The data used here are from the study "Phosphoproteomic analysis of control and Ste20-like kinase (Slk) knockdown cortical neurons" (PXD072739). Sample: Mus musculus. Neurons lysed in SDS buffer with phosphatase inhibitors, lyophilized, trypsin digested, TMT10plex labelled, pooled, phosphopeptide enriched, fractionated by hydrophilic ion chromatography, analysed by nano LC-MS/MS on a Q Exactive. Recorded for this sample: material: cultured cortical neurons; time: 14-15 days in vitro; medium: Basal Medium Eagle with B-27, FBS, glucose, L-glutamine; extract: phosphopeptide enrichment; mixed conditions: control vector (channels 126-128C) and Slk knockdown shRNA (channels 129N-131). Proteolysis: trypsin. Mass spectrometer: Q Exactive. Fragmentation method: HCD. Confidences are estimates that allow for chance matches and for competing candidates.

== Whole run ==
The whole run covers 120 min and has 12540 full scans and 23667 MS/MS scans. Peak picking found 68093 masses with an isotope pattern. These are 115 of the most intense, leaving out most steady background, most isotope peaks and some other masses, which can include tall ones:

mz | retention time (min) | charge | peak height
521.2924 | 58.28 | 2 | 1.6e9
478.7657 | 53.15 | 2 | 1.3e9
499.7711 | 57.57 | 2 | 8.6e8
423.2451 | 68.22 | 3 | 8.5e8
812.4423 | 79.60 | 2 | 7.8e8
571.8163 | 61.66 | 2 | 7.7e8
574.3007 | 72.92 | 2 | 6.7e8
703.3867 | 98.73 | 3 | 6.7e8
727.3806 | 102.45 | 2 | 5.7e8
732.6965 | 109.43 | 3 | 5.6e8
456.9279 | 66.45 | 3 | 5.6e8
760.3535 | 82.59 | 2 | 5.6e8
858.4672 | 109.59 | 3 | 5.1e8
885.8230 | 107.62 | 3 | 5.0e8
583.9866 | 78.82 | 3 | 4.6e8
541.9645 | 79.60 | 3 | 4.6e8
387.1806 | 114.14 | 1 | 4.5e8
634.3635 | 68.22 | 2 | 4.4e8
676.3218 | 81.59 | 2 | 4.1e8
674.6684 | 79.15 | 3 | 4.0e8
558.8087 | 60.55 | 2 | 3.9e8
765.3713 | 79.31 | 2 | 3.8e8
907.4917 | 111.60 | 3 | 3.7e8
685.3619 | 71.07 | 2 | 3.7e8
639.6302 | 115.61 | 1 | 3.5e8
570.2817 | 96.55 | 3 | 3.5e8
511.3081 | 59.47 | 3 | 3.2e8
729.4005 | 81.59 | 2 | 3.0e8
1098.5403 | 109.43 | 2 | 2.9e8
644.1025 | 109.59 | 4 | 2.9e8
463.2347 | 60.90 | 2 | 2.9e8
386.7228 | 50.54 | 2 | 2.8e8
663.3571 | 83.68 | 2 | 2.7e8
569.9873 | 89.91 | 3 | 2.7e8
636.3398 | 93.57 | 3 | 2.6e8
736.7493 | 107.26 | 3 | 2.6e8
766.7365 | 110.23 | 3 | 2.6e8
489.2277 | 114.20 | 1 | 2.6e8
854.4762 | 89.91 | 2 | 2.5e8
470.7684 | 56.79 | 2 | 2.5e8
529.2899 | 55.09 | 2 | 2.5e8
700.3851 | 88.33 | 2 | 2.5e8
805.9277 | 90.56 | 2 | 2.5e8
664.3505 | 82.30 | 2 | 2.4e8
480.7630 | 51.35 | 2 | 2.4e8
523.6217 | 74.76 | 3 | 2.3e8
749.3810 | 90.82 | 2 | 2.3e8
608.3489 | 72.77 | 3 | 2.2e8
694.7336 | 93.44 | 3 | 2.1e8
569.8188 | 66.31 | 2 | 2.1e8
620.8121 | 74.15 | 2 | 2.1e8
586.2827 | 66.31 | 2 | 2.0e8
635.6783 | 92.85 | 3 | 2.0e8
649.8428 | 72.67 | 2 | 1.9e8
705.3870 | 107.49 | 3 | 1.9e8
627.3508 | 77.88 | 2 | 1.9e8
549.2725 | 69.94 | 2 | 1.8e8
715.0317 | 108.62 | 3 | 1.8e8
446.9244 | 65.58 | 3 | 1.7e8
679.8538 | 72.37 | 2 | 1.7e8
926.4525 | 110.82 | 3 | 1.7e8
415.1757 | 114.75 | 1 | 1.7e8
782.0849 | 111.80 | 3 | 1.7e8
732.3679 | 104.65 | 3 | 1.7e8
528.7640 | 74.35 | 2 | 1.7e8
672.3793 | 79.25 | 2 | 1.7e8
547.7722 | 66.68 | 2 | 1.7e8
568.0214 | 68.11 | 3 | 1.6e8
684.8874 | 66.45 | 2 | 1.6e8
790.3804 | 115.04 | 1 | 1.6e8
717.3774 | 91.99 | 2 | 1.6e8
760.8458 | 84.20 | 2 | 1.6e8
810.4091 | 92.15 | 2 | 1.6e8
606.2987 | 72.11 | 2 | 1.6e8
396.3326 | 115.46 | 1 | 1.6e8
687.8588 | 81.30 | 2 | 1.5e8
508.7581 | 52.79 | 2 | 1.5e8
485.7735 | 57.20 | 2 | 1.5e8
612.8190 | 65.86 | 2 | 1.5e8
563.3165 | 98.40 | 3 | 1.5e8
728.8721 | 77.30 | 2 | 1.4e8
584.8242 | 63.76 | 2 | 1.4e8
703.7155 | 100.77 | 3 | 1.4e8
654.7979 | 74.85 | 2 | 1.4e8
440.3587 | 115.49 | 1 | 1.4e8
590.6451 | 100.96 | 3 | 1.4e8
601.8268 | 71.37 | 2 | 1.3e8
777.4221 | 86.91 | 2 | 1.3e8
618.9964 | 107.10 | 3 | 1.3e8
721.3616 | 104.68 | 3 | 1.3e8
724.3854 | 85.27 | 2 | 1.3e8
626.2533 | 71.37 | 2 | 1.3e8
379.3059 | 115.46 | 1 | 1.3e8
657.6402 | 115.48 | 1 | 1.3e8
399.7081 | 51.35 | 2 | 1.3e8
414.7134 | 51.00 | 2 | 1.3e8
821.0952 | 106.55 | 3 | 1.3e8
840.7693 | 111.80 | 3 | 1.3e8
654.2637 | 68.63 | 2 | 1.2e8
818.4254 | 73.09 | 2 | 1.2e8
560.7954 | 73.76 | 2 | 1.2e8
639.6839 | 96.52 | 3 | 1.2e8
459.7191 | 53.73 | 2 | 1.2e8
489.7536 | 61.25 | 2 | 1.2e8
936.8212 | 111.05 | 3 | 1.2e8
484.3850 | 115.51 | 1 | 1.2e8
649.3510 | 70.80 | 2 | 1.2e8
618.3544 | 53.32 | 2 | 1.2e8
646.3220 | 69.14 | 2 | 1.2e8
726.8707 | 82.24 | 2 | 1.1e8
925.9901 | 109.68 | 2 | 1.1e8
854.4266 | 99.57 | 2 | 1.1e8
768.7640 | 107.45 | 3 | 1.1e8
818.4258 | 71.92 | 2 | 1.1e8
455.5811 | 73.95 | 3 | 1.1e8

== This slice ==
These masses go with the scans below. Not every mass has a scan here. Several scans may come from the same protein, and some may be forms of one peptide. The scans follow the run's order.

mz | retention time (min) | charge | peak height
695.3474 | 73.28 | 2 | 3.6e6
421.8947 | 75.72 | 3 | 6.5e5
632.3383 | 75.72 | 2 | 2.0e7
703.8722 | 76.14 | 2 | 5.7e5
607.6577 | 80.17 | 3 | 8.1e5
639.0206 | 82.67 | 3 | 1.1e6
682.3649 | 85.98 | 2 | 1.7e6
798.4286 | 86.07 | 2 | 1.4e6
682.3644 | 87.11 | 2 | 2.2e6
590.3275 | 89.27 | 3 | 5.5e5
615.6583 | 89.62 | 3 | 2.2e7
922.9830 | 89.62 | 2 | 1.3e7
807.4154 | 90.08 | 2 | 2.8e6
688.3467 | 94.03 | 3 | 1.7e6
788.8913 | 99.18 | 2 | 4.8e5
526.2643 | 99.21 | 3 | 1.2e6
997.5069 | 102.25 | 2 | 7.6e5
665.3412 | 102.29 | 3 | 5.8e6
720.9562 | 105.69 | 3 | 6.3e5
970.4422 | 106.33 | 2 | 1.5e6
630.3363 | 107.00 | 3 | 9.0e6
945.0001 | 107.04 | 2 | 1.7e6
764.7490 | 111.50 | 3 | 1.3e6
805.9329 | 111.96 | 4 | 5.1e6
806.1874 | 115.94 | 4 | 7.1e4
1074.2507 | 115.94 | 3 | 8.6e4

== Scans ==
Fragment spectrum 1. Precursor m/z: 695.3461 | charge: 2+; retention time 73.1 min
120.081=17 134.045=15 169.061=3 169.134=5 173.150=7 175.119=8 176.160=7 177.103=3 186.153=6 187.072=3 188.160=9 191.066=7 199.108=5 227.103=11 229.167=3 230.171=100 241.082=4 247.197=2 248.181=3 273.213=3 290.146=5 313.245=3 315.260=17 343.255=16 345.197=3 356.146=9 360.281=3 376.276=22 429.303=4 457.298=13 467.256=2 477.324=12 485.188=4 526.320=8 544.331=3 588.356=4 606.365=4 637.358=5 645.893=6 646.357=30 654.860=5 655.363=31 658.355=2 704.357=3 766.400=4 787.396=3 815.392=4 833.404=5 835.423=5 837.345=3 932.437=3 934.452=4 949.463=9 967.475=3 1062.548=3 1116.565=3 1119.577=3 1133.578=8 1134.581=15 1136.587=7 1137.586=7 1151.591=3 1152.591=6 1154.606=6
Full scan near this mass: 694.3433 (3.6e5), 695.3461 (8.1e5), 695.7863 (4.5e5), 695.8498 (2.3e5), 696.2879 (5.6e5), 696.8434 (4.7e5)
Annotated peaks: 376.276 [y1] | 477.324 [y2] | 606.365 [y3] | 766.400 [y4] | 343.255 [b1] | 457.298 [b2] | 588.356 [y3-H2O] | 835.423 [y5-H3PO4] | 949.463 [y6-H3PO4] | 526.320 [b3-H3PO4] | 815.392 [b5-H3PO4] | 315.260 [a1] | 429.303 [a2] | 646.357 [precursor-H3PO4²⁺] | 230.171 [cleaved tag]
Hits:
#1 (tmt)-LNS(ph)C(cam)ETK(tmt) | 99%
Protein: Calmodulin-regulated spectrin-associated protein 1 (Camsap1, A2AHC3)

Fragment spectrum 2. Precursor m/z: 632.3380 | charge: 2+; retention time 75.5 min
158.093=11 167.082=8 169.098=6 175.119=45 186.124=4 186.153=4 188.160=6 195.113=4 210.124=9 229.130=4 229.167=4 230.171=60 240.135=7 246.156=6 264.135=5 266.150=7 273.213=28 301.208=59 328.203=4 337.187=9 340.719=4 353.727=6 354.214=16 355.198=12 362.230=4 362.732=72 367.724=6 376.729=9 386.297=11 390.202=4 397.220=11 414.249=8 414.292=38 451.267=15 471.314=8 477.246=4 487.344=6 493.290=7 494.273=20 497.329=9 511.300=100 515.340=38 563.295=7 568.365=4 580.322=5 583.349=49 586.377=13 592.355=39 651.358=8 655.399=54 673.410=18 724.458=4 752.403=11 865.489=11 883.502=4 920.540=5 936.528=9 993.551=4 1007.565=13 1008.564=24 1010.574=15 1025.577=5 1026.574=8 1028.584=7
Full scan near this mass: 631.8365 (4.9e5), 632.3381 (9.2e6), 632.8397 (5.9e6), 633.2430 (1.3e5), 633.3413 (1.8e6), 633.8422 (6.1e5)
Annotated peaks: 175.119 [y1] | 246.156 [y2] | 414.249 [y4] | 511.300 [y5] | 301.208 [b1] | 414.292 [b2] | 515.340 [b3] | 586.377 [b4] | 158.093 [y1-NH3] | 229.130 [y2-NH3] | 397.220 [y4-NH3] | 494.273 [y5-NH3] | 580.322 [y6-H3PO4] | 651.358 [y7-H3PO4] | 752.403 [y8-H3PO4] | 865.489 [y9-H3PO4] | 497.329 [b3-H2O] | 568.365 [b4-H2O] | 655.399 [b5-H3PO4] | 920.540 [b8-H3PO4] | 273.213 [a1] | 386.297 [a2] | 487.344 [a3] | 583.349 [precursor-H3PO4²⁺] | 169.098 [internal PA] | 195.113 [internal PP] | 240.135 [internal PAA] | 266.150 [internal PPA] | 337.187 [internal PPAA] | 230.171 [cleaved tag]
Hits:
#1 (tmt)-ALTAS(ph)PPAAR | 99%
Protein: SH3 and multiple ankyrin repeat domains protein 1 (Shank1, D3YZU1)

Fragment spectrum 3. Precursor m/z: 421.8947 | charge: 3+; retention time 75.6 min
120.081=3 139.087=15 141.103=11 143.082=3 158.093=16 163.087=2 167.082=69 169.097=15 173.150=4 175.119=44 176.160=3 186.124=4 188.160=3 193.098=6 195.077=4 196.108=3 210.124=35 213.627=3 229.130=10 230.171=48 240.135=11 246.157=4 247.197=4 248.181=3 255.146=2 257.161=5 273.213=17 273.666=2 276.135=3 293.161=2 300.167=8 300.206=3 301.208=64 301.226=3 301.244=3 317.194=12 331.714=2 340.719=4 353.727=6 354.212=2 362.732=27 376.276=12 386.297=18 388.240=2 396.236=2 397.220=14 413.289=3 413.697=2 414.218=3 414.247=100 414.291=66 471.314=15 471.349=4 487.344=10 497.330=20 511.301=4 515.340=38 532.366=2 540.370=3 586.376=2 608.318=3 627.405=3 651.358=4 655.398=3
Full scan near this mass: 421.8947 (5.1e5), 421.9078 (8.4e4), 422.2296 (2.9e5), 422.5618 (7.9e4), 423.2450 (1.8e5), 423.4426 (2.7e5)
Same neutral mass as scan 2, at another charge and at about the same time. Shared peaks include scan 2's b1, b2, b3, b4, y1, y2, y4 and y5.
Annotated peaks: 175.119 [y1] | 246.157 [y2] | 317.194 [y3] | 414.247 [y4] | 511.301 [y5] | 301.208 [b1] | 414.291 [b2] | 515.340 [b3] | 586.376 [b4] | 158.093 [y1-NH3] | 229.130 [y2-NH3] | 300.167 [y3-NH3] | 396.236 [y4-H2O] | 397.220 [y4-NH3] | 651.358 [y7-H3PO4] | 497.330 [b3-H2O] | 655.398 [b5-H3PO4] | 273.213 [a1] | 386.297 [a2] | 487.344 [a3] | 141.103 [internal PA-CO] | 143.082 [internal AA] | 169.097 [internal PA] | 240.135 [internal PAA] | 230.171 [cleaved tag]
Hits:
#1 (tmt)-ALTAS(ph)PPAAR | 99%
Protein: SH3 and multiple ankyrin repeat domains protein 1 (Shank1, D3YZU1)

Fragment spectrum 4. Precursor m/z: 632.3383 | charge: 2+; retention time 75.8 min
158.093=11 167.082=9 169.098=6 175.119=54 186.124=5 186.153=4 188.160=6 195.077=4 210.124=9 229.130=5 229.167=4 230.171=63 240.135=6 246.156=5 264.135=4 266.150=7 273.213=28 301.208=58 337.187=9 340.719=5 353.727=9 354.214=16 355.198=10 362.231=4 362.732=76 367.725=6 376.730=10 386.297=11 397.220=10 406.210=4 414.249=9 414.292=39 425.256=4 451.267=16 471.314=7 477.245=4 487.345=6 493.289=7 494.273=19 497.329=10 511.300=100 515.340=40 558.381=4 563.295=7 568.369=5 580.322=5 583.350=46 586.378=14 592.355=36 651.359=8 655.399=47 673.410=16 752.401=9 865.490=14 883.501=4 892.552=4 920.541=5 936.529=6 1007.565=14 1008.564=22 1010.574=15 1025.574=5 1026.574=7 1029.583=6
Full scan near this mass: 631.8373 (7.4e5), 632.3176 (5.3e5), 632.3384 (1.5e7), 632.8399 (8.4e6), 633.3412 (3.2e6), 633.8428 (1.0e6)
The same neutral mass as scan 3, at another charge and at about the same time. The peaks in common include that scan's b1, b2, b3, b4, y1, y2, y4 and y5.
Annotated peaks: 175.119 [y1] | 246.156 [y2] | 414.249 [y4] | 511.300 [y5] | 301.208 [b1] | 414.292 [b2] | 515.340 [b3] | 586.378 [b4] | 158.093 [y1-NH3] | 229.130 [y2-NH3] | 397.220 [y4-NH3] | 494.273 [y5-NH3] | 580.322 [y6-H3PO4] | 651.359 [y7-H3PO4] | 752.401 [y8-H3PO4] | 865.490 [y9-H3PO4] | 497.329 [b3-H2O] | 568.369 [b4-H2O] | 655.399 [b5-H3PO4] | 920.541 [b8-H3PO4] | 273.213 [a1] | 386.297 [a2] | 487.345 [a3] | 558.381 [a4] | 583.350 [precursor-H3PO4²⁺] | 169.098 [internal PA] | 240.135 [internal PAA] | 266.150 [internal PPA] | 337.187 [internal PPAA] | 230.171 [cleaved tag]
Hits:
#1 (tmt)-ALTAS(ph)PPAAR | 99%
Protein: SH3 and multiple ankyrin repeat domains protein 1 (Shank1, D3YZU1)

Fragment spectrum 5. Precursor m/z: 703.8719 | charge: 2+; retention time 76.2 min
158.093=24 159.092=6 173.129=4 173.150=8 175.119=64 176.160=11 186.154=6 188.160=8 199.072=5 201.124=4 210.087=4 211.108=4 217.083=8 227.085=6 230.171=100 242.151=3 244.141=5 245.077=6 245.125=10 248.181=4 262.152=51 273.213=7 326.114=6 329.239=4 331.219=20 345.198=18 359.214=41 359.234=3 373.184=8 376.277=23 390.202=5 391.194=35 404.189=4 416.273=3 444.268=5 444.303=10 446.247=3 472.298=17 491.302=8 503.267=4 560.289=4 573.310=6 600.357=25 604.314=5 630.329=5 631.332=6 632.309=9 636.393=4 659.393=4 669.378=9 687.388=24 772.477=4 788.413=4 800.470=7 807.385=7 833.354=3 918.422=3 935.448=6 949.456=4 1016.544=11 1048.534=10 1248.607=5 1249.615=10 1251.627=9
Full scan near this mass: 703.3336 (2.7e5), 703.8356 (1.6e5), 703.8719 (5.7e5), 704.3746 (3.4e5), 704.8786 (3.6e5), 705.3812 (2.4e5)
Annotated peaks: 175.119 [y1] | 262.152 [y2] | 391.194 [y3] | 807.385 [y7] | 935.448 [y8] | 1048.534 [y9] | 359.214 [b1] | 472.298 [b2] | 600.357 [b3] | 687.388 [b4] | 800.470 [b5] | 1016.544 [b7] | 158.093 [y1-NH3] | 244.141 [y2-H2O] | 245.125 [y2-NH3] | 373.184 [y3-H2O] | 918.422 [y8-NH3] | 669.378 [b4-H2O] | 331.219 [a1] | 444.303 [a2] | 659.393 [a4] | 772.477 [a5] | 173.129 [internal SI-CO] | 199.072 [internal TD-H2O] | 201.124 [internal SI] | 217.083 [internal TD] | 242.151 [internal IQ] | 245.077 [internal DE] | 230.171 [cleaved tag]
Hits:
#1 (tmt)-EIQSITDESR | 99%
Protein: Solute carrier family 12 member 5 (Slc12a5, Q91V14)

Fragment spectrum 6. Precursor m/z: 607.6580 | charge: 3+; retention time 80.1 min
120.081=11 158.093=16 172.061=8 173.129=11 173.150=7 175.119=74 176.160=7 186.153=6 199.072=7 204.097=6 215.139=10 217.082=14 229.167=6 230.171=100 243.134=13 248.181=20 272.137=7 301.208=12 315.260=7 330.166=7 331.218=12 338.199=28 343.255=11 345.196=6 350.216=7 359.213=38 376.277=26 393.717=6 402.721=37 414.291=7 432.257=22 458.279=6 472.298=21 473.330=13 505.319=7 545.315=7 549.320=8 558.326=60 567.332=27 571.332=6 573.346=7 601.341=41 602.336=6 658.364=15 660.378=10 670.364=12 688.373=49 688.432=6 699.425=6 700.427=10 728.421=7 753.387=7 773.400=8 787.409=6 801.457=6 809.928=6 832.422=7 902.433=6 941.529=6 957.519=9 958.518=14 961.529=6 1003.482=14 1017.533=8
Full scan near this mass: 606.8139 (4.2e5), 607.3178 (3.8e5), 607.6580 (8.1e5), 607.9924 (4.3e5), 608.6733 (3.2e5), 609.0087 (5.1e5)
Relative to scan 5, this peptide measures about 414.22 Da heavier. Recurring here: that scan's b1, b2 and y1.
Annotated peaks: 175.119 [y1] | 432.257 [y4] | 338.199 [y6²⁺] | 402.721 [y7²⁺] | 359.213 [b1] | 472.298 [b2] | 601.341 [b3] | 688.373 [b4] | 801.457 [b5] | 1017.533 [b7] | 158.093 [y1-NH3] | 571.332 [y5-NH3] | 658.364 [y6-NH3] | 787.409 [y7-NH3] | 393.717 [y7-H2O²⁺] | 902.433 [y8-NH3] | 1003.482 [y9-NH3] | 670.364 [b4-H2O] | 331.218 [a1] | 573.346 [a3] | 660.378 [a4] | 199.072 [internal Q(deam)S-H2O] | 215.139 [internal IT] | 217.082 [internal Q(deam)S] | 243.134 [internal IQ(deam)] | 330.166 [internal IQ(deam)S] | 230.171 [cleaved tag]
Hits:
#1 (tmt)-EIQ(deam)SITDESRGSIR | 99%
Protein: Solute carrier family 12 member 5 (Slc12a5, Q91V14)

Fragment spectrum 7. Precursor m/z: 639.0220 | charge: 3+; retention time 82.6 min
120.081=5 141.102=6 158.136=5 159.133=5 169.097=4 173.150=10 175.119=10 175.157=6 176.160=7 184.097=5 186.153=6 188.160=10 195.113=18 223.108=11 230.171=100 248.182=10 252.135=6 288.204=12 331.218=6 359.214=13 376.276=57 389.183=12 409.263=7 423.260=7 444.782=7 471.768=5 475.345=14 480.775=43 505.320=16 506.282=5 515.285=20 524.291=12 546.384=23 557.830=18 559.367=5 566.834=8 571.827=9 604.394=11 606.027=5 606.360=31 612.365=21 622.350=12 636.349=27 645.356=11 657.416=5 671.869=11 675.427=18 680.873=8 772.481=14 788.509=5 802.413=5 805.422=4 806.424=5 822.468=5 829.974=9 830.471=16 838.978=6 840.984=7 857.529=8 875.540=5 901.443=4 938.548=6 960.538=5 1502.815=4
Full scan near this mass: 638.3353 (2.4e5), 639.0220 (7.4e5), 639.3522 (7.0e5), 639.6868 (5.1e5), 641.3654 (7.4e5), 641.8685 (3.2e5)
Annotated peaks: 376.276 [y1] | 475.345 [y2] | 546.384 [y3] | 675.427 [y4] | 788.509 [y5] | 359.214 [b1] | 423.260 [b3²⁺] | 960.538 [b4] | 480.775 [b4²⁺] | 657.416 [y4-H2O] | 857.529 [y6-H3PO4] | 471.768 [b4-H2O²⁺] | 515.285 [b5-H3PO4²⁺] | 571.827 [b6-H3PO4²⁺] | 636.349 [b7-H3PO4²⁺] | 671.869 [b8-H3PO4²⁺] | 331.218 [a1] | 606.360 [precursor-H3PO4³⁺] | 230.171 [cleaved tag]
Hits:
#1 (tmt)-EK(tmt)EDS(ph)LEAVK(tmt) | 95%
Protein: CAP-Gly domain-containing linker protein 1 (Clip1, Q922J3)

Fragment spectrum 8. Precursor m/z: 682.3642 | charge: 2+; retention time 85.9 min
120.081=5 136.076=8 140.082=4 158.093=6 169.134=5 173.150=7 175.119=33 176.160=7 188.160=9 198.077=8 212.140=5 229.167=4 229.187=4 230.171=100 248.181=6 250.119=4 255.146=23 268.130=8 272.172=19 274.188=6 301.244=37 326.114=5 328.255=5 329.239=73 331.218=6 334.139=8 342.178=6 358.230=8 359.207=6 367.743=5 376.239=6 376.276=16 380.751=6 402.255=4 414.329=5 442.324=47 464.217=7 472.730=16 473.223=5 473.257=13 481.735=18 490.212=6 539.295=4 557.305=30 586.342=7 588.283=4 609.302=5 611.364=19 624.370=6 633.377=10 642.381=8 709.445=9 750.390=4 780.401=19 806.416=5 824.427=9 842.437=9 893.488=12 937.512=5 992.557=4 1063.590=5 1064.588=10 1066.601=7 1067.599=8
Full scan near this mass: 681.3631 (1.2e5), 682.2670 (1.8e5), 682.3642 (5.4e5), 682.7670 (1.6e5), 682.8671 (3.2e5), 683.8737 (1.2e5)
Annotated peaks: 175.119 [y1] | 272.172 [y2] | 359.207 [y3] | 557.305 [y5] | 329.239 [b1] | 442.324 [b2] | 158.093 [y1-NH3] | 255.146 [y2-NH3] | 342.178 [y3-NH3] | 539.295 [y5-H2O] | 824.427 [y8-H3PO4] | 937.512 [y9-H3PO4] | 709.445 [b5-H3PO4] | 301.244 [a1] | 414.329 [a2] | 633.377 [precursor-H3PO4²⁺] | 230.171 [cleaved tag]
Hits:
#1 (tmt)-VLPTS(ph)PTSPR | 90%
#2 (tmt)-VLPT(ph)SPTSPR | 5%
The doubt is over which residue is modified.
Protein: SH3 and multiple ankyrin repeat domains protein 1 (Shank1, D3YZU1)

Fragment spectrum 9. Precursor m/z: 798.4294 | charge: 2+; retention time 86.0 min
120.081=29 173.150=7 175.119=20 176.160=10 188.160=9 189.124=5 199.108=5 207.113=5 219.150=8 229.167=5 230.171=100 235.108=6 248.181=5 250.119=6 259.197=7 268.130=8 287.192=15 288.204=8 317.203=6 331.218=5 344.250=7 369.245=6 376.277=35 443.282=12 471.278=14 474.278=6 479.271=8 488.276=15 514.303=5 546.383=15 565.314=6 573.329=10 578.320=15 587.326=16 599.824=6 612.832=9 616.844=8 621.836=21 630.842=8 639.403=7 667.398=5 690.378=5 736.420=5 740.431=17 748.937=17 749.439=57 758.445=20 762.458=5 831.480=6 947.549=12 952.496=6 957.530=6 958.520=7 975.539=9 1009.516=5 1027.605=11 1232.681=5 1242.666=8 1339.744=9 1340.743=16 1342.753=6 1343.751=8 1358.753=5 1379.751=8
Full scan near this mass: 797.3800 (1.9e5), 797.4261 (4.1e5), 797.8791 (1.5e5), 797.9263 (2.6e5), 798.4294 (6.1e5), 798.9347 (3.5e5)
Annotated peaks: 376.277 [y1] | 546.383 [y3] | 762.458 [y5] | 287.192 [b1] | 471.278 [b3] | 667.398 [b5] | 831.480 [y6-H3PO4] | 1027.605 [y8-H3PO4] | 514.303 [y8-H3PO4²⁺] | 736.420 [b6-H3PO4] | 952.496 [b8-H3PO4] | 1009.516 [b9-H3PO4] | 259.197 [a1] | 443.282 [a3] | 639.403 [a5] | 749.439 [precursor-H3PO4²⁺] | 230.171 [cleaved tag]
Hits:
#1 (tmt)-GPSPVS(ph)SEGIK(tmt) | 98%
Protein: Solute carrier family 12 member 5 (Slc12a5, Q91V14)

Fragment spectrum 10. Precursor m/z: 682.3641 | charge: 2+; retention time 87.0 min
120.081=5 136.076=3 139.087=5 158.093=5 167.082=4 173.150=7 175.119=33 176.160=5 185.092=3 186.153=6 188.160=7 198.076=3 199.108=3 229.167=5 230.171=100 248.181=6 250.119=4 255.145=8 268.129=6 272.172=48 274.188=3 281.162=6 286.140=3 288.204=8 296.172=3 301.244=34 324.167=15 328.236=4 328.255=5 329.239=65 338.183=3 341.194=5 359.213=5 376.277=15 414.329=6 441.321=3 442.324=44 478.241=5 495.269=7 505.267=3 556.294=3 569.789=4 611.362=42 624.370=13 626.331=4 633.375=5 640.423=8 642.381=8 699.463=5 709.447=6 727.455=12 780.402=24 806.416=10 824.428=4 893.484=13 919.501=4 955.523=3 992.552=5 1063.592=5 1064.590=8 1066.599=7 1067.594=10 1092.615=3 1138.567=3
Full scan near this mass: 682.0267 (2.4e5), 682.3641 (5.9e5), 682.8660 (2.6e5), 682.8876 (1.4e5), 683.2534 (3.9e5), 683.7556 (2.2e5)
Same precursor as scan 8. A modification may sit on another residue here, which would move the fragments between the two sites. Recurring here: scan 8's b1, b2, y1 and y2.
Annotated peaks: 175.119 [y1] | 272.172 [y2] | 329.239 [b1] | 442.324 [b2] | 640.423 [b4] | 727.455 [b5] | 158.093 [y1-NH3] | 255.145 [y2-NH3] | 341.194 [y3-H3PO4] | 626.331 [y6-H3PO4] | 824.428 [y8-H3PO4] | 709.447 [b5-H2O] | 301.244 [a1] | 414.329 [a2] | 699.463 [a5] | 633.375 [precursor-H3PO4²⁺] | 167.082 [internal SP-H2O] | 185.092 [internal SP] | 199.108 [internal PT] | 268.129 [internal PTS-H2O] | 286.140 [internal PTS] | 230.171 [cleaved tag]
Hits:
#1 (tmt)-VLPTSPTS(ph)PR | 98%
Protein: SH3 and multiple ankyrin repeat domains protein 1 (Shank1, D3YZU1)

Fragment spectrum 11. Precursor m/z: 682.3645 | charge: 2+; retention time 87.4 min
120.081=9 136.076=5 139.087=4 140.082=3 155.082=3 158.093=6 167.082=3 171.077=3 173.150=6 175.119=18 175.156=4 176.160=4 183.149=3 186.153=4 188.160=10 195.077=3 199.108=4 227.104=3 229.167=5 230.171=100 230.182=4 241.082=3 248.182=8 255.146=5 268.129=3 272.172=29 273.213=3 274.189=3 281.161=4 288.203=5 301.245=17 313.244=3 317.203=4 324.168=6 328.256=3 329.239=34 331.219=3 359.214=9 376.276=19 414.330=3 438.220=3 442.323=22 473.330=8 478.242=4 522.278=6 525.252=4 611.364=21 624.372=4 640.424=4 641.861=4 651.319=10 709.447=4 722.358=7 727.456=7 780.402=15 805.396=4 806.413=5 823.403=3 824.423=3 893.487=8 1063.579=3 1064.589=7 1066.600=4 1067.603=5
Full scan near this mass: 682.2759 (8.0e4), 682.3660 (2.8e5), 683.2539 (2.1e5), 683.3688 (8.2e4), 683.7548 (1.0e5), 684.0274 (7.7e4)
Same precursor as scan 8, but 2 min later. A modification may sit on another residue here, which would move the fragments between the two sites. Shared peaks include that scan's b1, b2, y1 and y2.
Annotated peaks: 175.119 [y1] | 272.172 [y2] | 329.239 [b1] | 442.323 [b2] | 640.424 [b4] | 727.456 [b5] | 158.093 [y1-NH3] | 255.146 [y2-NH3] | 824.423 [y8-H3PO4] | 709.447 [b5-H2O] | 301.245 [a1] | 414.330 [a2] | 230.171 [cleaved tag]
Hits:
#1 (tmt)-VLPTSPTS(ph)PR | 85%
#2 (tmt)-VLPTSPT(ph)SPR | 10%
The doubt is over which residue is modified.
Protein: SH3 and multiple ankyrin repeat domains protein 1 (Shank1, D3YZU1)

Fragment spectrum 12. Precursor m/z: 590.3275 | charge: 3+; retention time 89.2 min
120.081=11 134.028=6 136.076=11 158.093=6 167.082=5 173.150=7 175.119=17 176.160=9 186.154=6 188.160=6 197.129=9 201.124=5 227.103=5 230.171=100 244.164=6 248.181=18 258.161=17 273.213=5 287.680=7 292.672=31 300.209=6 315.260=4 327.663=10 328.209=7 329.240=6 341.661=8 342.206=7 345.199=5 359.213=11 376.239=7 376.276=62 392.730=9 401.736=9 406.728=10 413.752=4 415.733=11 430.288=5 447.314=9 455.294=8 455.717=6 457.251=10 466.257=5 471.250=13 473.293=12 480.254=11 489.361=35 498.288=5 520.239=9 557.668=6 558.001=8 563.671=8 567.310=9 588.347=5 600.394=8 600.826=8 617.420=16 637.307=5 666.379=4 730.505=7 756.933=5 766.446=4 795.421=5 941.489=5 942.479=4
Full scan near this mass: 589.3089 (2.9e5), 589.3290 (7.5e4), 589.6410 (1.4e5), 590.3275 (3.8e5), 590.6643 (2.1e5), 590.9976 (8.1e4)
Annotated peaks: 376.276 [y1] | 489.361 [y2] | 617.420 [y3] | 730.505 [y4] | 359.213 [b1] | 258.161 [b2²⁺] | 341.661 [b3²⁺] | 455.717 [b5²⁺] | 520.239 [b6²⁺] | 600.394 [y3-NH3] | 498.288 [b2-NH3] | 292.672 [b3-H3PO4²⁺] | 342.206 [b4-H3PO4²⁺] | 406.728 [b5-H3PO4²⁺] | 941.489 [b6-H3PO4] | 471.250 [b6-H3PO4²⁺] | 557.668 [precursor-H3PO4³⁺] | 230.171 [cleaved tag] | 558.001 [precursor-H3PO4³⁺ 13C]
Hits:
#1 (tmt)-ERS(ph)VEELQLK(tmt) | 99%
Protein: CAP-Gly domain-containing linker protein 1 (Clip1, Q922J3)

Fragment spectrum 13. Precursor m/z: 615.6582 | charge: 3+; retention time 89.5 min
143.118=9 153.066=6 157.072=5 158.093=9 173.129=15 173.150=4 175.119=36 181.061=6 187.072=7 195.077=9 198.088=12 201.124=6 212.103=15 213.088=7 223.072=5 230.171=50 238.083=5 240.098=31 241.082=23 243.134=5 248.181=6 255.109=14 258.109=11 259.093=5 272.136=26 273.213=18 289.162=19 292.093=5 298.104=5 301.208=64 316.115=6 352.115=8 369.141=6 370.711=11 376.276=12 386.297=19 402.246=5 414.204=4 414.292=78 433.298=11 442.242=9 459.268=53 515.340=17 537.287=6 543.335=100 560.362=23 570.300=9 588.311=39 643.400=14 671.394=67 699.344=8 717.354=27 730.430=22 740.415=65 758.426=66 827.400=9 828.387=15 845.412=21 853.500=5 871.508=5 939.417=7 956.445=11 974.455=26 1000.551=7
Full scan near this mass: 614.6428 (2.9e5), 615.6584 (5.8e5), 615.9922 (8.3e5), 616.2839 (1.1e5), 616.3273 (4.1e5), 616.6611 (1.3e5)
Annotated peaks: 175.119 [y1] | 289.162 [y2] | 402.246 [y3] | 459.268 [y4] | 588.311 [y5] | 717.354 [y6] | 845.412 [y7] | 974.455 [y8] | 301.208 [b1] | 414.292 [b2] | 543.335 [b3] | 671.394 [b4] | 758.426 [b5] | 871.508 [b6] | 1000.551 [b7] | 158.093 [y1-NH3] | 272.136 [y2-NH3] | 442.242 [y4-NH3] | 570.300 [y5-H2O] | 699.344 [y6-H2O] | 827.400 [y7-H2O] | 828.387 [y7-NH3] | 414.204 [y7-H2O²⁺] | 956.445 [y8-H2O] | 740.415 [b5-H2O] | 853.500 [b6-H2O] | 273.213 [a1] | 386.297 [a2] | 515.340 [a3] | 643.400 [a4] | 730.430 [a5] | 173.129 [internal SI-CO] | 187.072 [internal EG] | 201.124 [internal SI] | 240.098 [internal EQ-H2O] | 241.082 [internal EE-H2O] | 243.134 [internal IE] | 258.109 [internal EQ] | 259.093 [internal EE] | 298.104 [internal EEG-H2O] | 316.115 [internal EEG] | 230.171 [cleaved tag]
Hits:
#1 (tmt)-AIEQSIEQEEGLNR | 99%
Protein: Syntaxin-1B (Stx1b, P61264)

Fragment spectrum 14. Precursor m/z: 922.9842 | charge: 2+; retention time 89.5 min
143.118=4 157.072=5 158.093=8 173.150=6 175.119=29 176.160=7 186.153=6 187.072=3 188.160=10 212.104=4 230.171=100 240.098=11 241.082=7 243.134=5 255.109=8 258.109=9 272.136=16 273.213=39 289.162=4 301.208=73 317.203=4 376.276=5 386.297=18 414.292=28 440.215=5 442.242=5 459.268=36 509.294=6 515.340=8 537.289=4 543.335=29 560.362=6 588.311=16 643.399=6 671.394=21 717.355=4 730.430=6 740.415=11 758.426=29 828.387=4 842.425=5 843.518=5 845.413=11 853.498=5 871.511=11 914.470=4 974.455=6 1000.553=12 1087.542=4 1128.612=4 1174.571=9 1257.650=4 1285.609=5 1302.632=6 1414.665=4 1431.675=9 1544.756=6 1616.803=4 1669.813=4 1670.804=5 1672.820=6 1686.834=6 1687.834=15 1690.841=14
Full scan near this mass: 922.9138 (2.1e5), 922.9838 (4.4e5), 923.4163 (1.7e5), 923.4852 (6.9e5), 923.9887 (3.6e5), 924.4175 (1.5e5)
The same neutral mass as scan 13, in a different charge state and at about the same time. Recurring here: scan 13's b7, y1, y2, y4, y5, y6, y7 and y8.
Annotated peaks: 175.119 [y1] | 289.162 [y2] | 459.268 [y4] | 588.311 [y5] | 717.355 [y6] | 845.413 [y7] | 974.455 [y8] | 1087.542 [y9] | 1174.571 [y10] | 1302.632 [y11] | 1431.675 [y12] | 1544.756 [y13] | 301.208 [b1] | 414.292 [b2] | 543.335 [b3] | 671.394 [b4] | 758.426 [b5] | 871.511 [b6] | 1000.553 [b7] | 1128.612 [b8] | 1257.650 [b9] | 158.093 [y1-NH3] | 272.136 [y2-NH3] | 442.242 [y4-NH3] | 828.387 [y7-NH3] | 1285.609 [y11-NH3] | 740.415 [b5-H2O] | 853.498 [b6-H2O] | 273.213 [a1] | 386.297 [a2] | 515.340 [a3] | 643.399 [a4] | 730.430 [a5] | 843.518 [a6] | 914.470 [precursor-NH3²⁺] | 187.072 [internal EG] | 240.098 [internal EQ-H2O] | 243.134 [internal IE] | 258.109 [internal EQ] | 230.171 [cleaved tag]
Hits:
#1 (tmt)-AIEQSIEQEEGLNR | 99%
Protein: Syntaxin-1B (Stx1b, P61264)

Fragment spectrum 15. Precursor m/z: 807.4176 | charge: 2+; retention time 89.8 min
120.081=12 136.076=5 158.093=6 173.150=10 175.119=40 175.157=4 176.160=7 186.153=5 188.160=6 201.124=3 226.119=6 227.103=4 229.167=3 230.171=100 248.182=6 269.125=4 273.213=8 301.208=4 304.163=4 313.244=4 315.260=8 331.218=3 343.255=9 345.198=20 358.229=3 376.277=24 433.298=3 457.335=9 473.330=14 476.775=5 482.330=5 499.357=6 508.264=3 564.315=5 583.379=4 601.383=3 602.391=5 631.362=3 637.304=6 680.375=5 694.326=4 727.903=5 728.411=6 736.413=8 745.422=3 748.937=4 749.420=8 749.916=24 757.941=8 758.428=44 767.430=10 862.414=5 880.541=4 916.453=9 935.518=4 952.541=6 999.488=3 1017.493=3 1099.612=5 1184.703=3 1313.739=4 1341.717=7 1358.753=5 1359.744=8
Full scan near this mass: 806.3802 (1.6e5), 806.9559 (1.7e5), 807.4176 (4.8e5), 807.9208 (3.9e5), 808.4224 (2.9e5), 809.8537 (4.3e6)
Annotated peaks: 175.119 [y1] | 304.163 [y2] | 564.315 [y4] | 343.255 [b1] | 499.357 [b2] | 158.093 [y1-NH3] | 916.453 [y8-H3PO4] | 1017.493 [y9-H3PO4] | 482.330 [b2-NH3] | 583.379 [b3-NH3] | 952.541 [b7-H3PO4] | 476.775 [b7-H3PO4²⁺] | 1099.612 [b8-H3PO4] | 315.260 [a1] | 758.428 [precursor-H3PO4²⁺] | 120.081 [imm. F] | 230.171 [cleaved tag]
Hits:
#1 (tmt)-IRTPS(ph)GEFLER | 75%
#2 (tmt)-IRT(ph)PSGEFLER | 20%
The doubt is over which residue is modified.
Protein: FAS-associated factor 1 (Faf1, P54731)

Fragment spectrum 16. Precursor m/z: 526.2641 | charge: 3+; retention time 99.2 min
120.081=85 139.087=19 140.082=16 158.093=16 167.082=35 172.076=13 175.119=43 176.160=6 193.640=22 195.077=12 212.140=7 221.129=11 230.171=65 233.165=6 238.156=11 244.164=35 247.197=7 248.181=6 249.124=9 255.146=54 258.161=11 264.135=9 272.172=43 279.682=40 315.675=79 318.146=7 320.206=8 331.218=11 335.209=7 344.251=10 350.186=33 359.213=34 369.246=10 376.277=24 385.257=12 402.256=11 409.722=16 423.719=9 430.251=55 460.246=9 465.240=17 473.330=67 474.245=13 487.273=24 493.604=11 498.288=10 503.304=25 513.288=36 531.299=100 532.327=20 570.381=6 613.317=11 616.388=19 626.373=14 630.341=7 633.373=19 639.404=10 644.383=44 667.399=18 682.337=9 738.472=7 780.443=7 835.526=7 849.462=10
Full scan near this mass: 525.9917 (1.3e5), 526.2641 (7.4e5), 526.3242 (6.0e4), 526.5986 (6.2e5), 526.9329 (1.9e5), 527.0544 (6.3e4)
Annotated peaks: 175.119 [y1] | 272.172 [y2] | 385.257 [y3] | 532.327 [y4] | 633.373 [y5] | 780.443 [y6] | 193.640 [b1²⁺] | 258.161 [b2²⁺] | 630.341 [b3] | 315.675 [b3²⁺] | 158.093 [y1-NH3] | 255.146 [y2-NH3] | 849.462 [y7-H3PO4] | 498.288 [b2-NH3] | 613.317 [b3-NH3] | 350.186 [b4-H3PO4²⁺] | 423.719 [b5-H3PO4²⁺] | 474.245 [b6-H3PO4²⁺] | 493.604 [precursor-H3PO4³⁺] | 120.081 [imm. F] | 230.171 [cleaved tag]
Hits:
#1 (tmt)-REDS(ph)FTFIPR | 99%
Protein: Guanylate cyclase soluble subunit alpha-2 (Gucy1a2, F8VQK3)

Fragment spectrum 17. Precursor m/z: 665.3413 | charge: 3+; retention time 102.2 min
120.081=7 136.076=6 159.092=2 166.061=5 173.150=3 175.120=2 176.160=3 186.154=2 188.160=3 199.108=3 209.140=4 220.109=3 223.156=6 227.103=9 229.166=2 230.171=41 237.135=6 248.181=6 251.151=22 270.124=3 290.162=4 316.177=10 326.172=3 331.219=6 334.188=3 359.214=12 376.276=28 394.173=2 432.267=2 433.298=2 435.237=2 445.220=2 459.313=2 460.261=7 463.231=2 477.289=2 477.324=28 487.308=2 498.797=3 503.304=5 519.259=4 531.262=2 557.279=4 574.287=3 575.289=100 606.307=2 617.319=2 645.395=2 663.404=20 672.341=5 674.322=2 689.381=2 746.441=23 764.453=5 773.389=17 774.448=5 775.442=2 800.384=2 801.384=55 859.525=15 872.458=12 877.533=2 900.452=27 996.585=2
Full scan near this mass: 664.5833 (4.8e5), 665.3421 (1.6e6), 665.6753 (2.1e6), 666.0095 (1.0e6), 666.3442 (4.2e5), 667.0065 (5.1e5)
Annotated peaks: 376.276 [y1] | 477.324 [y2] | 663.404 [y3] | 359.214 [b1] | 460.261 [b2] | 575.289 [b3] | 672.341 [b4] | 801.384 [b5] | 900.452 [b6] | 519.259 [b7²⁺] | 459.313 [y2-H2O] | 645.395 [y3-H2O] | 746.441 [y4-H3PO4] | 859.525 [y5-H3PO4] | 996.585 [y6-H3PO4] | 498.797 [y6-H3PO4²⁺] | 557.279 [b3-H2O] | 617.319 [b9-H3PO4²⁺] | 331.219 [a1] | 432.267 [a2] | 773.389 [a5] | 872.458 [a6] | 199.108 [internal PE-CO] | 209.140 [internal VH-CO] | 223.156 [internal HL-CO] | 227.103 [internal PE] | 237.135 [internal VH] | 251.151 [internal HL] | 326.172 [internal PEV] | 463.231 [internal PEVH] | 159.092 [imm. W] | 230.171 [cleaved tag]
Hits:
#1 (tmt)-ETDPEVHLT(ph)WTK(tmt) | 99%
Protein: Solute carrier family 12 member 5 (Slc12a5, Q91V14)

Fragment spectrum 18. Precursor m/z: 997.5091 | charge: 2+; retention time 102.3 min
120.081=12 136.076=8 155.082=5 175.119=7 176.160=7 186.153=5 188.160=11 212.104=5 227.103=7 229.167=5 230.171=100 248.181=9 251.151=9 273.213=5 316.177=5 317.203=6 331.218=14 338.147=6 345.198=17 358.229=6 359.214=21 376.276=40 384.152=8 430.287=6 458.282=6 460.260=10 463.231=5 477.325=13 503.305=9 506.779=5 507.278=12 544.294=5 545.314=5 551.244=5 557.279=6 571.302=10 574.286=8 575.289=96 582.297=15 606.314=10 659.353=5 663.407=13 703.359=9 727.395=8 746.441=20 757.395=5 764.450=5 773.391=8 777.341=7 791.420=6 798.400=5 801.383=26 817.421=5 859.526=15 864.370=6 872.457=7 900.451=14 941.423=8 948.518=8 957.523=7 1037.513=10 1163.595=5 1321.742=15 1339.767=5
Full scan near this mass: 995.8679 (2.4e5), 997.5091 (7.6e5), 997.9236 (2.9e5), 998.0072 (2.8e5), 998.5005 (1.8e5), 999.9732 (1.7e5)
Same neutral mass as scan 17, in a different charge state and at about the same time. Shared peaks include that scan's b1, b2, b3, b5, b6, y1, y2 and y3.
Annotated peaks: 376.276 [y1] | 477.325 [y2] | 663.407 [y3] | 359.214 [b1] | 460.260 [b2] | 575.289 [b3] | 801.383 [b5] | 900.451 [b6] | 1037.513 [b7] | 746.441 [y4-H3PO4] | 859.526 [y5-H3PO4] | 1321.742 [y9-H3PO4] | 557.279 [b3-H2O] | 331.218 [a1] | 773.391 [a5] | 872.457 [a6] | 948.518 [precursor-H3PO4²⁺] | 227.103 [internal PE] | 251.151 [internal HL] | 463.231 [internal PEVH] | 230.171 [cleaved tag]
Hits:
#1 (tmt)-ETDPEVHLT(ph)WTK(tmt) | 99%
Protein: Solute carrier family 12 member 5 (Slc12a5, Q91V14)

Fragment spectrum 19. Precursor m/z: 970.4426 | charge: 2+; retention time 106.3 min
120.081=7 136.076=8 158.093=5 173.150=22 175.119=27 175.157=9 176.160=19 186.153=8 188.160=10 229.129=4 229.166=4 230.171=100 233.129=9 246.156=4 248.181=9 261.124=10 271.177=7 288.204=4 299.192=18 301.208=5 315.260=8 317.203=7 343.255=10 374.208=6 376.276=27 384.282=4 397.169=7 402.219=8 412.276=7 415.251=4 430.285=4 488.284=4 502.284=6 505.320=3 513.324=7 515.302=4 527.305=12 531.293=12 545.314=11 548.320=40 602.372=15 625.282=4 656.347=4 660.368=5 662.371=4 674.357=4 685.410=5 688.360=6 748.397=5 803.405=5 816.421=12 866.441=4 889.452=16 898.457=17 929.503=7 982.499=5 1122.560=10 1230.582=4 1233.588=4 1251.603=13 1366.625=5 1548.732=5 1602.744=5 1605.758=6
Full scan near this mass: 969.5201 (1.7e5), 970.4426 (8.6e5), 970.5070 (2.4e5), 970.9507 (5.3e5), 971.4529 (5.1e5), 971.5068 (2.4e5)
Annotated peaks: 175.119 [y1] | 288.204 [y2] | 548.320 [y4] | 748.397 [y6] | 982.499 [y8] | 397.169 [b1] | 625.282 [b3] | 158.093 [y1-NH3] | 271.177 [y2-NH3] | 531.293 [y4-NH3] | 1122.560 [y10-CH4SO] | 1251.603 [y11-CH4SO] | 1366.625 [y12-CH4SO] | 412.276 [b2-H3PO4] | 527.305 [b3-H3PO4] | 656.347 [b4-H3PO4] | 374.208 [internal PYL] | 120.081 [imm. F] | 136.076 [imm. Y] | 230.171 [cleaved tag]
Hits:
#1 (tmt)-S(ph)IDEGM(ox)FSAEPYLR | 95%
Protein: SH3 and multiple ankyrin repeat domains protein 1 (Shank1, D3YZU1)

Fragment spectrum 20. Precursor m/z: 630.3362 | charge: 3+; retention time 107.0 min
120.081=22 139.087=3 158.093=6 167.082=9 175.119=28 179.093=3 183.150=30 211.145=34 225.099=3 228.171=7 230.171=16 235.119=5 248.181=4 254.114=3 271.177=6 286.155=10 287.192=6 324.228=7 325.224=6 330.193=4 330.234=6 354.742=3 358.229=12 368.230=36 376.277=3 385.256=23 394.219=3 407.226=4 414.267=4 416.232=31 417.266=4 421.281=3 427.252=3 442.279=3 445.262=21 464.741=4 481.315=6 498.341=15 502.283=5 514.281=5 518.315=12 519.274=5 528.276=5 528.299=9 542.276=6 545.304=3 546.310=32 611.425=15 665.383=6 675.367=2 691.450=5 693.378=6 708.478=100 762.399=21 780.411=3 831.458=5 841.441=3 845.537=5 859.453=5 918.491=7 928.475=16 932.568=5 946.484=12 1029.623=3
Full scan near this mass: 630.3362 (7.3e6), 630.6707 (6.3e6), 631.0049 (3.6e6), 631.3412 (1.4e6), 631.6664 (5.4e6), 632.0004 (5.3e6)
Annotated peaks: 175.119 [y1] | 385.256 [y3] | 498.341 [y4] | 611.425 [y5] | 708.478 [y6] | 354.742 [y6²⁺] | 845.537 [y7] | 932.568 [y8] | 1029.623 [y9] | 287.192 [b1] | 358.229 [b2] | 445.262 [b3] | 546.310 [b4] | 693.378 [b5] | 158.093 [y1-NH3] | 271.177 [y2-NH3] | 368.230 [y3-NH3] | 481.315 [y4-NH3] | 691.450 [y6-NH3] | 427.252 [b3-H2O] | 528.299 [b4-H2O] | 675.367 [b5-H2O] | 762.399 [b6-H3PO4] | 859.453 [b7-H3PO4] | 946.484 [b8-H3PO4] | 542.276 [b9-H3PO4²⁺] | 330.234 [a2] | 417.266 [a3] | 518.315 [a4] | 665.383 [a5] | 183.150 [internal PL-CO] | 211.145 [internal PL] | 225.099 [internal SH] | 235.119 [internal HP] | 324.228 [internal PLL] | 421.281 [internal PLLP] | 120.081 [imm. F] | 230.171 [cleaved tag]
Hits:
#1 (tmt)-GASTFS(ph)PSHPLLPLR | 99%
Protein: Calmodulin-regulated spectrin-associated protein 1 (Camsap1, A2AHC3)

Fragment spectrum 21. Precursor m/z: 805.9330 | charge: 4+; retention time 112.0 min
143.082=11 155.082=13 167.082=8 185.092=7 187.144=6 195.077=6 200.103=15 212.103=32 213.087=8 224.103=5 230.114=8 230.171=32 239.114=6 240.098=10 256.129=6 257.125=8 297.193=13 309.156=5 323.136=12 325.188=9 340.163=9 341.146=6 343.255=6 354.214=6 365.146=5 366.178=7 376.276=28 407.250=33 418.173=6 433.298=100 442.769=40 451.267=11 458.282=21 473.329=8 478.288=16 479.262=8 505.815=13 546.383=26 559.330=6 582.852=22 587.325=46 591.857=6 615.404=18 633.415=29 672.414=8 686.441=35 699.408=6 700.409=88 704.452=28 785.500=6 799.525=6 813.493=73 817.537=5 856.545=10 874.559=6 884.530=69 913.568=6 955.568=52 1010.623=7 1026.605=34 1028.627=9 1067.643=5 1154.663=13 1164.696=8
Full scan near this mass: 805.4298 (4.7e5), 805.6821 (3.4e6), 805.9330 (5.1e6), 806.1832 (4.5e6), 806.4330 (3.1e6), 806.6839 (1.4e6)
Annotated peaks: 376.276 [y1] | 433.298 [y2] | 546.383 [y3] | 343.255 [b1] | 458.282 [b2] | 587.325 [b3] | 700.409 [b4] | 813.493 [b5] | 884.530 [b6] | 955.568 [b7] | 1026.605 [b8] | 1154.663 [b9] | 615.404 [y4-H3PO4] | 686.441 [y5-H3PO4] | 799.525 [y6-H3PO4] | 856.545 [y7-H3PO4] | 913.568 [y8-H3PO4] | 1010.623 [y9-H3PO4] | 505.815 [y9-H3PO4²⁺] | 1067.643 [y10-H3PO4] | 1164.696 [y11-H3PO4] | 582.852 [y11-H3PO4²⁺] | 559.330 [a3] | 672.414 [a4] | 785.500 [a5] | 143.082 [internal AA] | 155.082 [internal PG] | 167.082 [internal SP-H2O] | 185.092 [internal SP] | 200.103 [internal AQ] | 212.103 [internal GPG] | 230.114 [internal QT] | 257.125 [internal QQ] | 309.156 [internal PGPG] | 325.188 [internal PGGL] | 366.178 [internal PGPGG] | 479.262 [internal PGPGGL] | 230.171 [cleaved tag]
Hits:
#1 (tmt)-LDEILAAAQQTISASESPGPGGLAS(ph)LGK(tmt) at M+1 | 40%
#2 (tmt)-LDEILAAAQQTISASES(ph)PGPGGLASLGK(tmt) at M+1 | 35%
#3 (tmt)-LDEILAAAQQT(ph)ISASESPGPGGLASLGK(tmt) at M+1 | 10%
#4 (tmt)-LDEILAAAQQTIS(ph)ASESPGPGGLASLGK(tmt) at M+1 | 10%
The doubt is over which residue is modified.
Protein: SH3 and multiple ankyrin repeat domains protein 1 (Shank1, D3YZU1)

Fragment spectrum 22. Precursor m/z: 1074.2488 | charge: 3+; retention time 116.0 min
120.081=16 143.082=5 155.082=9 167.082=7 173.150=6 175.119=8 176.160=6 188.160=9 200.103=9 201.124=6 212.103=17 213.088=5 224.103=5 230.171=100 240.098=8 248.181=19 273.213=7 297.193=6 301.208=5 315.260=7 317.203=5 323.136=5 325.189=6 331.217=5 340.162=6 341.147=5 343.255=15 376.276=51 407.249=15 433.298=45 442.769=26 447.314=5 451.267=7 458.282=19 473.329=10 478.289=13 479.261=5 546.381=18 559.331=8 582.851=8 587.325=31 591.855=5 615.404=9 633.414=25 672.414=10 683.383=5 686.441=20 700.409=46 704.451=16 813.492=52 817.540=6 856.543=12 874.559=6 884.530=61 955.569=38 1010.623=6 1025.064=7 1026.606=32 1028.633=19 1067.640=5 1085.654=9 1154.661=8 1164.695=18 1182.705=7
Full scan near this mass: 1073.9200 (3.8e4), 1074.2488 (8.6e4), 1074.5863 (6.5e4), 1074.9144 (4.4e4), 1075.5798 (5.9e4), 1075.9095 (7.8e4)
Annotated peaks: 376.276 [y1] | 433.298 [y2] | 546.381 [y3] | 633.414 [y4] | 704.451 [y5] | 817.540 [y6] | 874.559 [y7] | 1028.633 [y9] | 1085.654 [y10] | 1182.705 [y11] | 591.855 [y11²⁺] | 343.255 [b1] | 458.282 [b2] | 587.325 [b3] | 700.409 [b4] | 813.492 [b5] | 884.530 [b6] | 955.569 [b7] | 1026.606 [b8] | 1154.661 [b9] | 615.404 [y4-H2O] | 686.441 [y5-H2O] | 856.543 [y7-H2O] | 1010.623 [y9-H2O] | 1067.640 [y10-H2O] | 1164.695 [y11-H2O] | 582.851 [y11-H2O²⁺] | 315.260 [a1] | 559.331 [a3] | 672.414 [a4] | 143.082 [internal AA] | 155.082 [internal PG] | 200.103 [internal AQ] | 201.124 [internal IS] | 212.103 [internal GPG] | 325.189 [internal PGGL] | 479.261 [internal PGPGGL] | 230.171 [cleaved tag]
Hits:
#1 (tmt)-LDEILAAAQQT(ph)ISASESPGPGGLASLGK(tmt) at M+1 | 55%
#2 (tmt)-LDEILAAAQQTISASES(ph)PGPGGLASLGK(tmt) at M+1 | 20%
#3 (tmt)-LDEILAAAQQTIS(ph)ASESPGPGGLASLGK(tmt) at M+1 | 5%
The doubt is over which residue is modified.
Protein: SH3 and multiple ankyrin repeat domains protein 1 (Shank1, D3YZU1)

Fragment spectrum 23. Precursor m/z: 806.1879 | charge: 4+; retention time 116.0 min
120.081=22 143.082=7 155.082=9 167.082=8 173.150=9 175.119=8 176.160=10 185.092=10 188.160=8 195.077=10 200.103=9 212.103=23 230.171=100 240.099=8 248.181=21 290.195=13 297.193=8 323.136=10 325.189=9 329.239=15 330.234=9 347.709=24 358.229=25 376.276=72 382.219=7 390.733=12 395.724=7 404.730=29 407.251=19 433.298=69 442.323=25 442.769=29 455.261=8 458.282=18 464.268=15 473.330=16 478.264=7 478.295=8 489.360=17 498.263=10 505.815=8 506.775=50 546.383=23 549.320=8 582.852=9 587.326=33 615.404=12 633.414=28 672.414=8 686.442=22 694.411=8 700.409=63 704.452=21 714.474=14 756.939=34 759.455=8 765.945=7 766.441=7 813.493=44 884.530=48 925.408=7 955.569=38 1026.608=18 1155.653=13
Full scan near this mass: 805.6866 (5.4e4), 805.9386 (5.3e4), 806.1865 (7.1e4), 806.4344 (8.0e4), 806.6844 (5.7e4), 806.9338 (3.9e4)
Annotated peaks: 376.276 [y1] | 433.298 [y2] | 546.383 [y3] | 633.414 [y4] | 704.452 [y5] | 458.282 [b2] | 587.326 [b3] | 700.409 [b4] | 813.493 [b5] | 884.530 [b6] | 955.569 [b7] | 1026.608 [b8] | 615.404 [y4-H2O] | 686.442 [y5-H2O] | 505.815 [y9-H2O²⁺] | 582.852 [y11-H2O²⁺] | 672.414 [a4] | 143.082 [internal AA] | 155.082 [internal PG] | 200.103 [internal AQ] | 212.103 [internal GPG] | 325.189 [internal PGGL] | 230.171 [cleaved tag]
Hits:
#1 (tmt)-LDEILAAAQQTISASES(ph)PGPGGLASLGK(tmt) at M+2 | 40%
#2 (tmt)-LDEILAAAQQT(ph)ISASESPGPGGLASLGK(tmt) at M+2 | 10%
#3 (tmt)-LDEILAAAQQTIS(ph)ASESPGPGGLASLGK(tmt) at M+2 | 10%
#4 (tmt)-LDEILAAAQQTISASESPGPGGLAS(ph)LGK(tmt) at M+2 | 10%
The doubt is over which residue is modified.
Protein: SH3 and multiple ankyrin repeat domains protein 1 (Shank1, D3YZU1), if the peptide is right

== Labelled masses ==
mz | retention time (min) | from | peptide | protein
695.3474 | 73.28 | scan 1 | (tmt)-LNS(ph)C(cam)ETK(tmt) | Camsap1
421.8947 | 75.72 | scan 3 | (tmt)-ALTAS(ph)PPAAR | Shank1
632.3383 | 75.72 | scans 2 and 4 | (tmt)-ALTAS(ph)PPAAR | Shank1
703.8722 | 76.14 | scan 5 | (tmt)-EIQSITDESR | Slc12a5
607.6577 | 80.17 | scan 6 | (tmt)-EIQ(deam)SITDESRGSIR | Slc12a5
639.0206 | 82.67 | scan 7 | (tmt)-EK(tmt)EDS(ph)LEAVK(tmt) | Clip1
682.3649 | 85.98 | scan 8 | (tmt)-VLPTS(ph)PTSPR (site uncertain) | Shank1
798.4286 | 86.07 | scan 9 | (tmt)-GPSPVS(ph)SEGIK(tmt) | Slc12a5
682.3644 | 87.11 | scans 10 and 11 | (tmt)-VLPTSPTS(ph)PR | Shank1
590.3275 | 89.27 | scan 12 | (tmt)-ERS(ph)VEELQLK(tmt) | Clip1
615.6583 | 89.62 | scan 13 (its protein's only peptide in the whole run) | (tmt)-AIEQSIEQEEGLNR | Stx1b (rests on one peptide)
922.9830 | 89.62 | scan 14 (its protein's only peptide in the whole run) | (tmt)-AIEQSIEQEEGLNR | Stx1b (rests on one peptide)
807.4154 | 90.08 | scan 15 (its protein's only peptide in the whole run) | (tmt)-IRTPS(ph)GEFLER (site uncertain) | Faf1 (rests on one peptide)
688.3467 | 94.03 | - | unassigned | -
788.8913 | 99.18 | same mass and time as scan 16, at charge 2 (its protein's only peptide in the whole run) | (tmt)-REDS(ph)FTFIPR | Gucy1a2 (rests on one peptide)
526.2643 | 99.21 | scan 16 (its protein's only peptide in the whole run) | (tmt)-REDS(ph)FTFIPR | Gucy1a2 (rests on one peptide)
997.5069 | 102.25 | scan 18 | (tmt)-ETDPEVHLT(ph)WTK(tmt) | Slc12a5
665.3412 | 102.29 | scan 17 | (tmt)-ETDPEVHLT(ph)WTK(tmt) | Slc12a5
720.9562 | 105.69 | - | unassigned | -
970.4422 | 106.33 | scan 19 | (tmt)-S(ph)IDEGM(ox)FSAEPYLR | Shank1
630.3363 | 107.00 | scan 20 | (tmt)-GASTFS(ph)PSHPLLPLR | Camsap1
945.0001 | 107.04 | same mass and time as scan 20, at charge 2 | (tmt)-GASTFS(ph)PSHPLLPLR | Camsap1
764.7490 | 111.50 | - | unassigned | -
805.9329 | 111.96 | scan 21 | (tmt)-LDEILAAAQQTISASESPGPGGLAS(ph)LGK(tmt) at M+1 (site uncertain) | Shank1
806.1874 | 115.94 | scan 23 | (tmt)-LDEILAAAQQTISASES(ph)PGPGGLASLGK(tmt) at M+2 (only a guess) | Shank1, if the peptide is right
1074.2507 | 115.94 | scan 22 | (tmt)-LDEILAAAQQT(ph)ISASESPGPGGLASLGK(tmt) at M+1 (site uncertain) | Shank1

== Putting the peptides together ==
- Scans 1 and 20: 2 peptides of Calmodulin-regulated spectrin-associated protein 1 (Camsap1, A2AHC3). These scans cover residues 410-424 and 821-827 of its 1581 residues.
- Scans 2, 3, 4, 8, 10, 11, 19, 21 and 22: 4 peptides of SH3 and multiple ankyrin repeat domains protein 1 (Shank1, D3YZU1). These scans cover residues 830-857, 1291-1304, 1438-1447 and 1532-1541 of its 2167 residues. Scan 23 may belong here too.
- Scans 5, 6, 9, 17 and 18: 4 peptides of Solute carrier family 12 member 5 (Slc12a5, Q91V14). These scans cover residues 952-965, 1021-1032 and 1042-1052 of its 1138 residues.
- Scans 7 and 12: 2 peptides of CAP-Gly domain-containing linker protein 1 (Clip1, Q922J3). These scans cover residues 658-667 and 908-917 of its 1391 residues.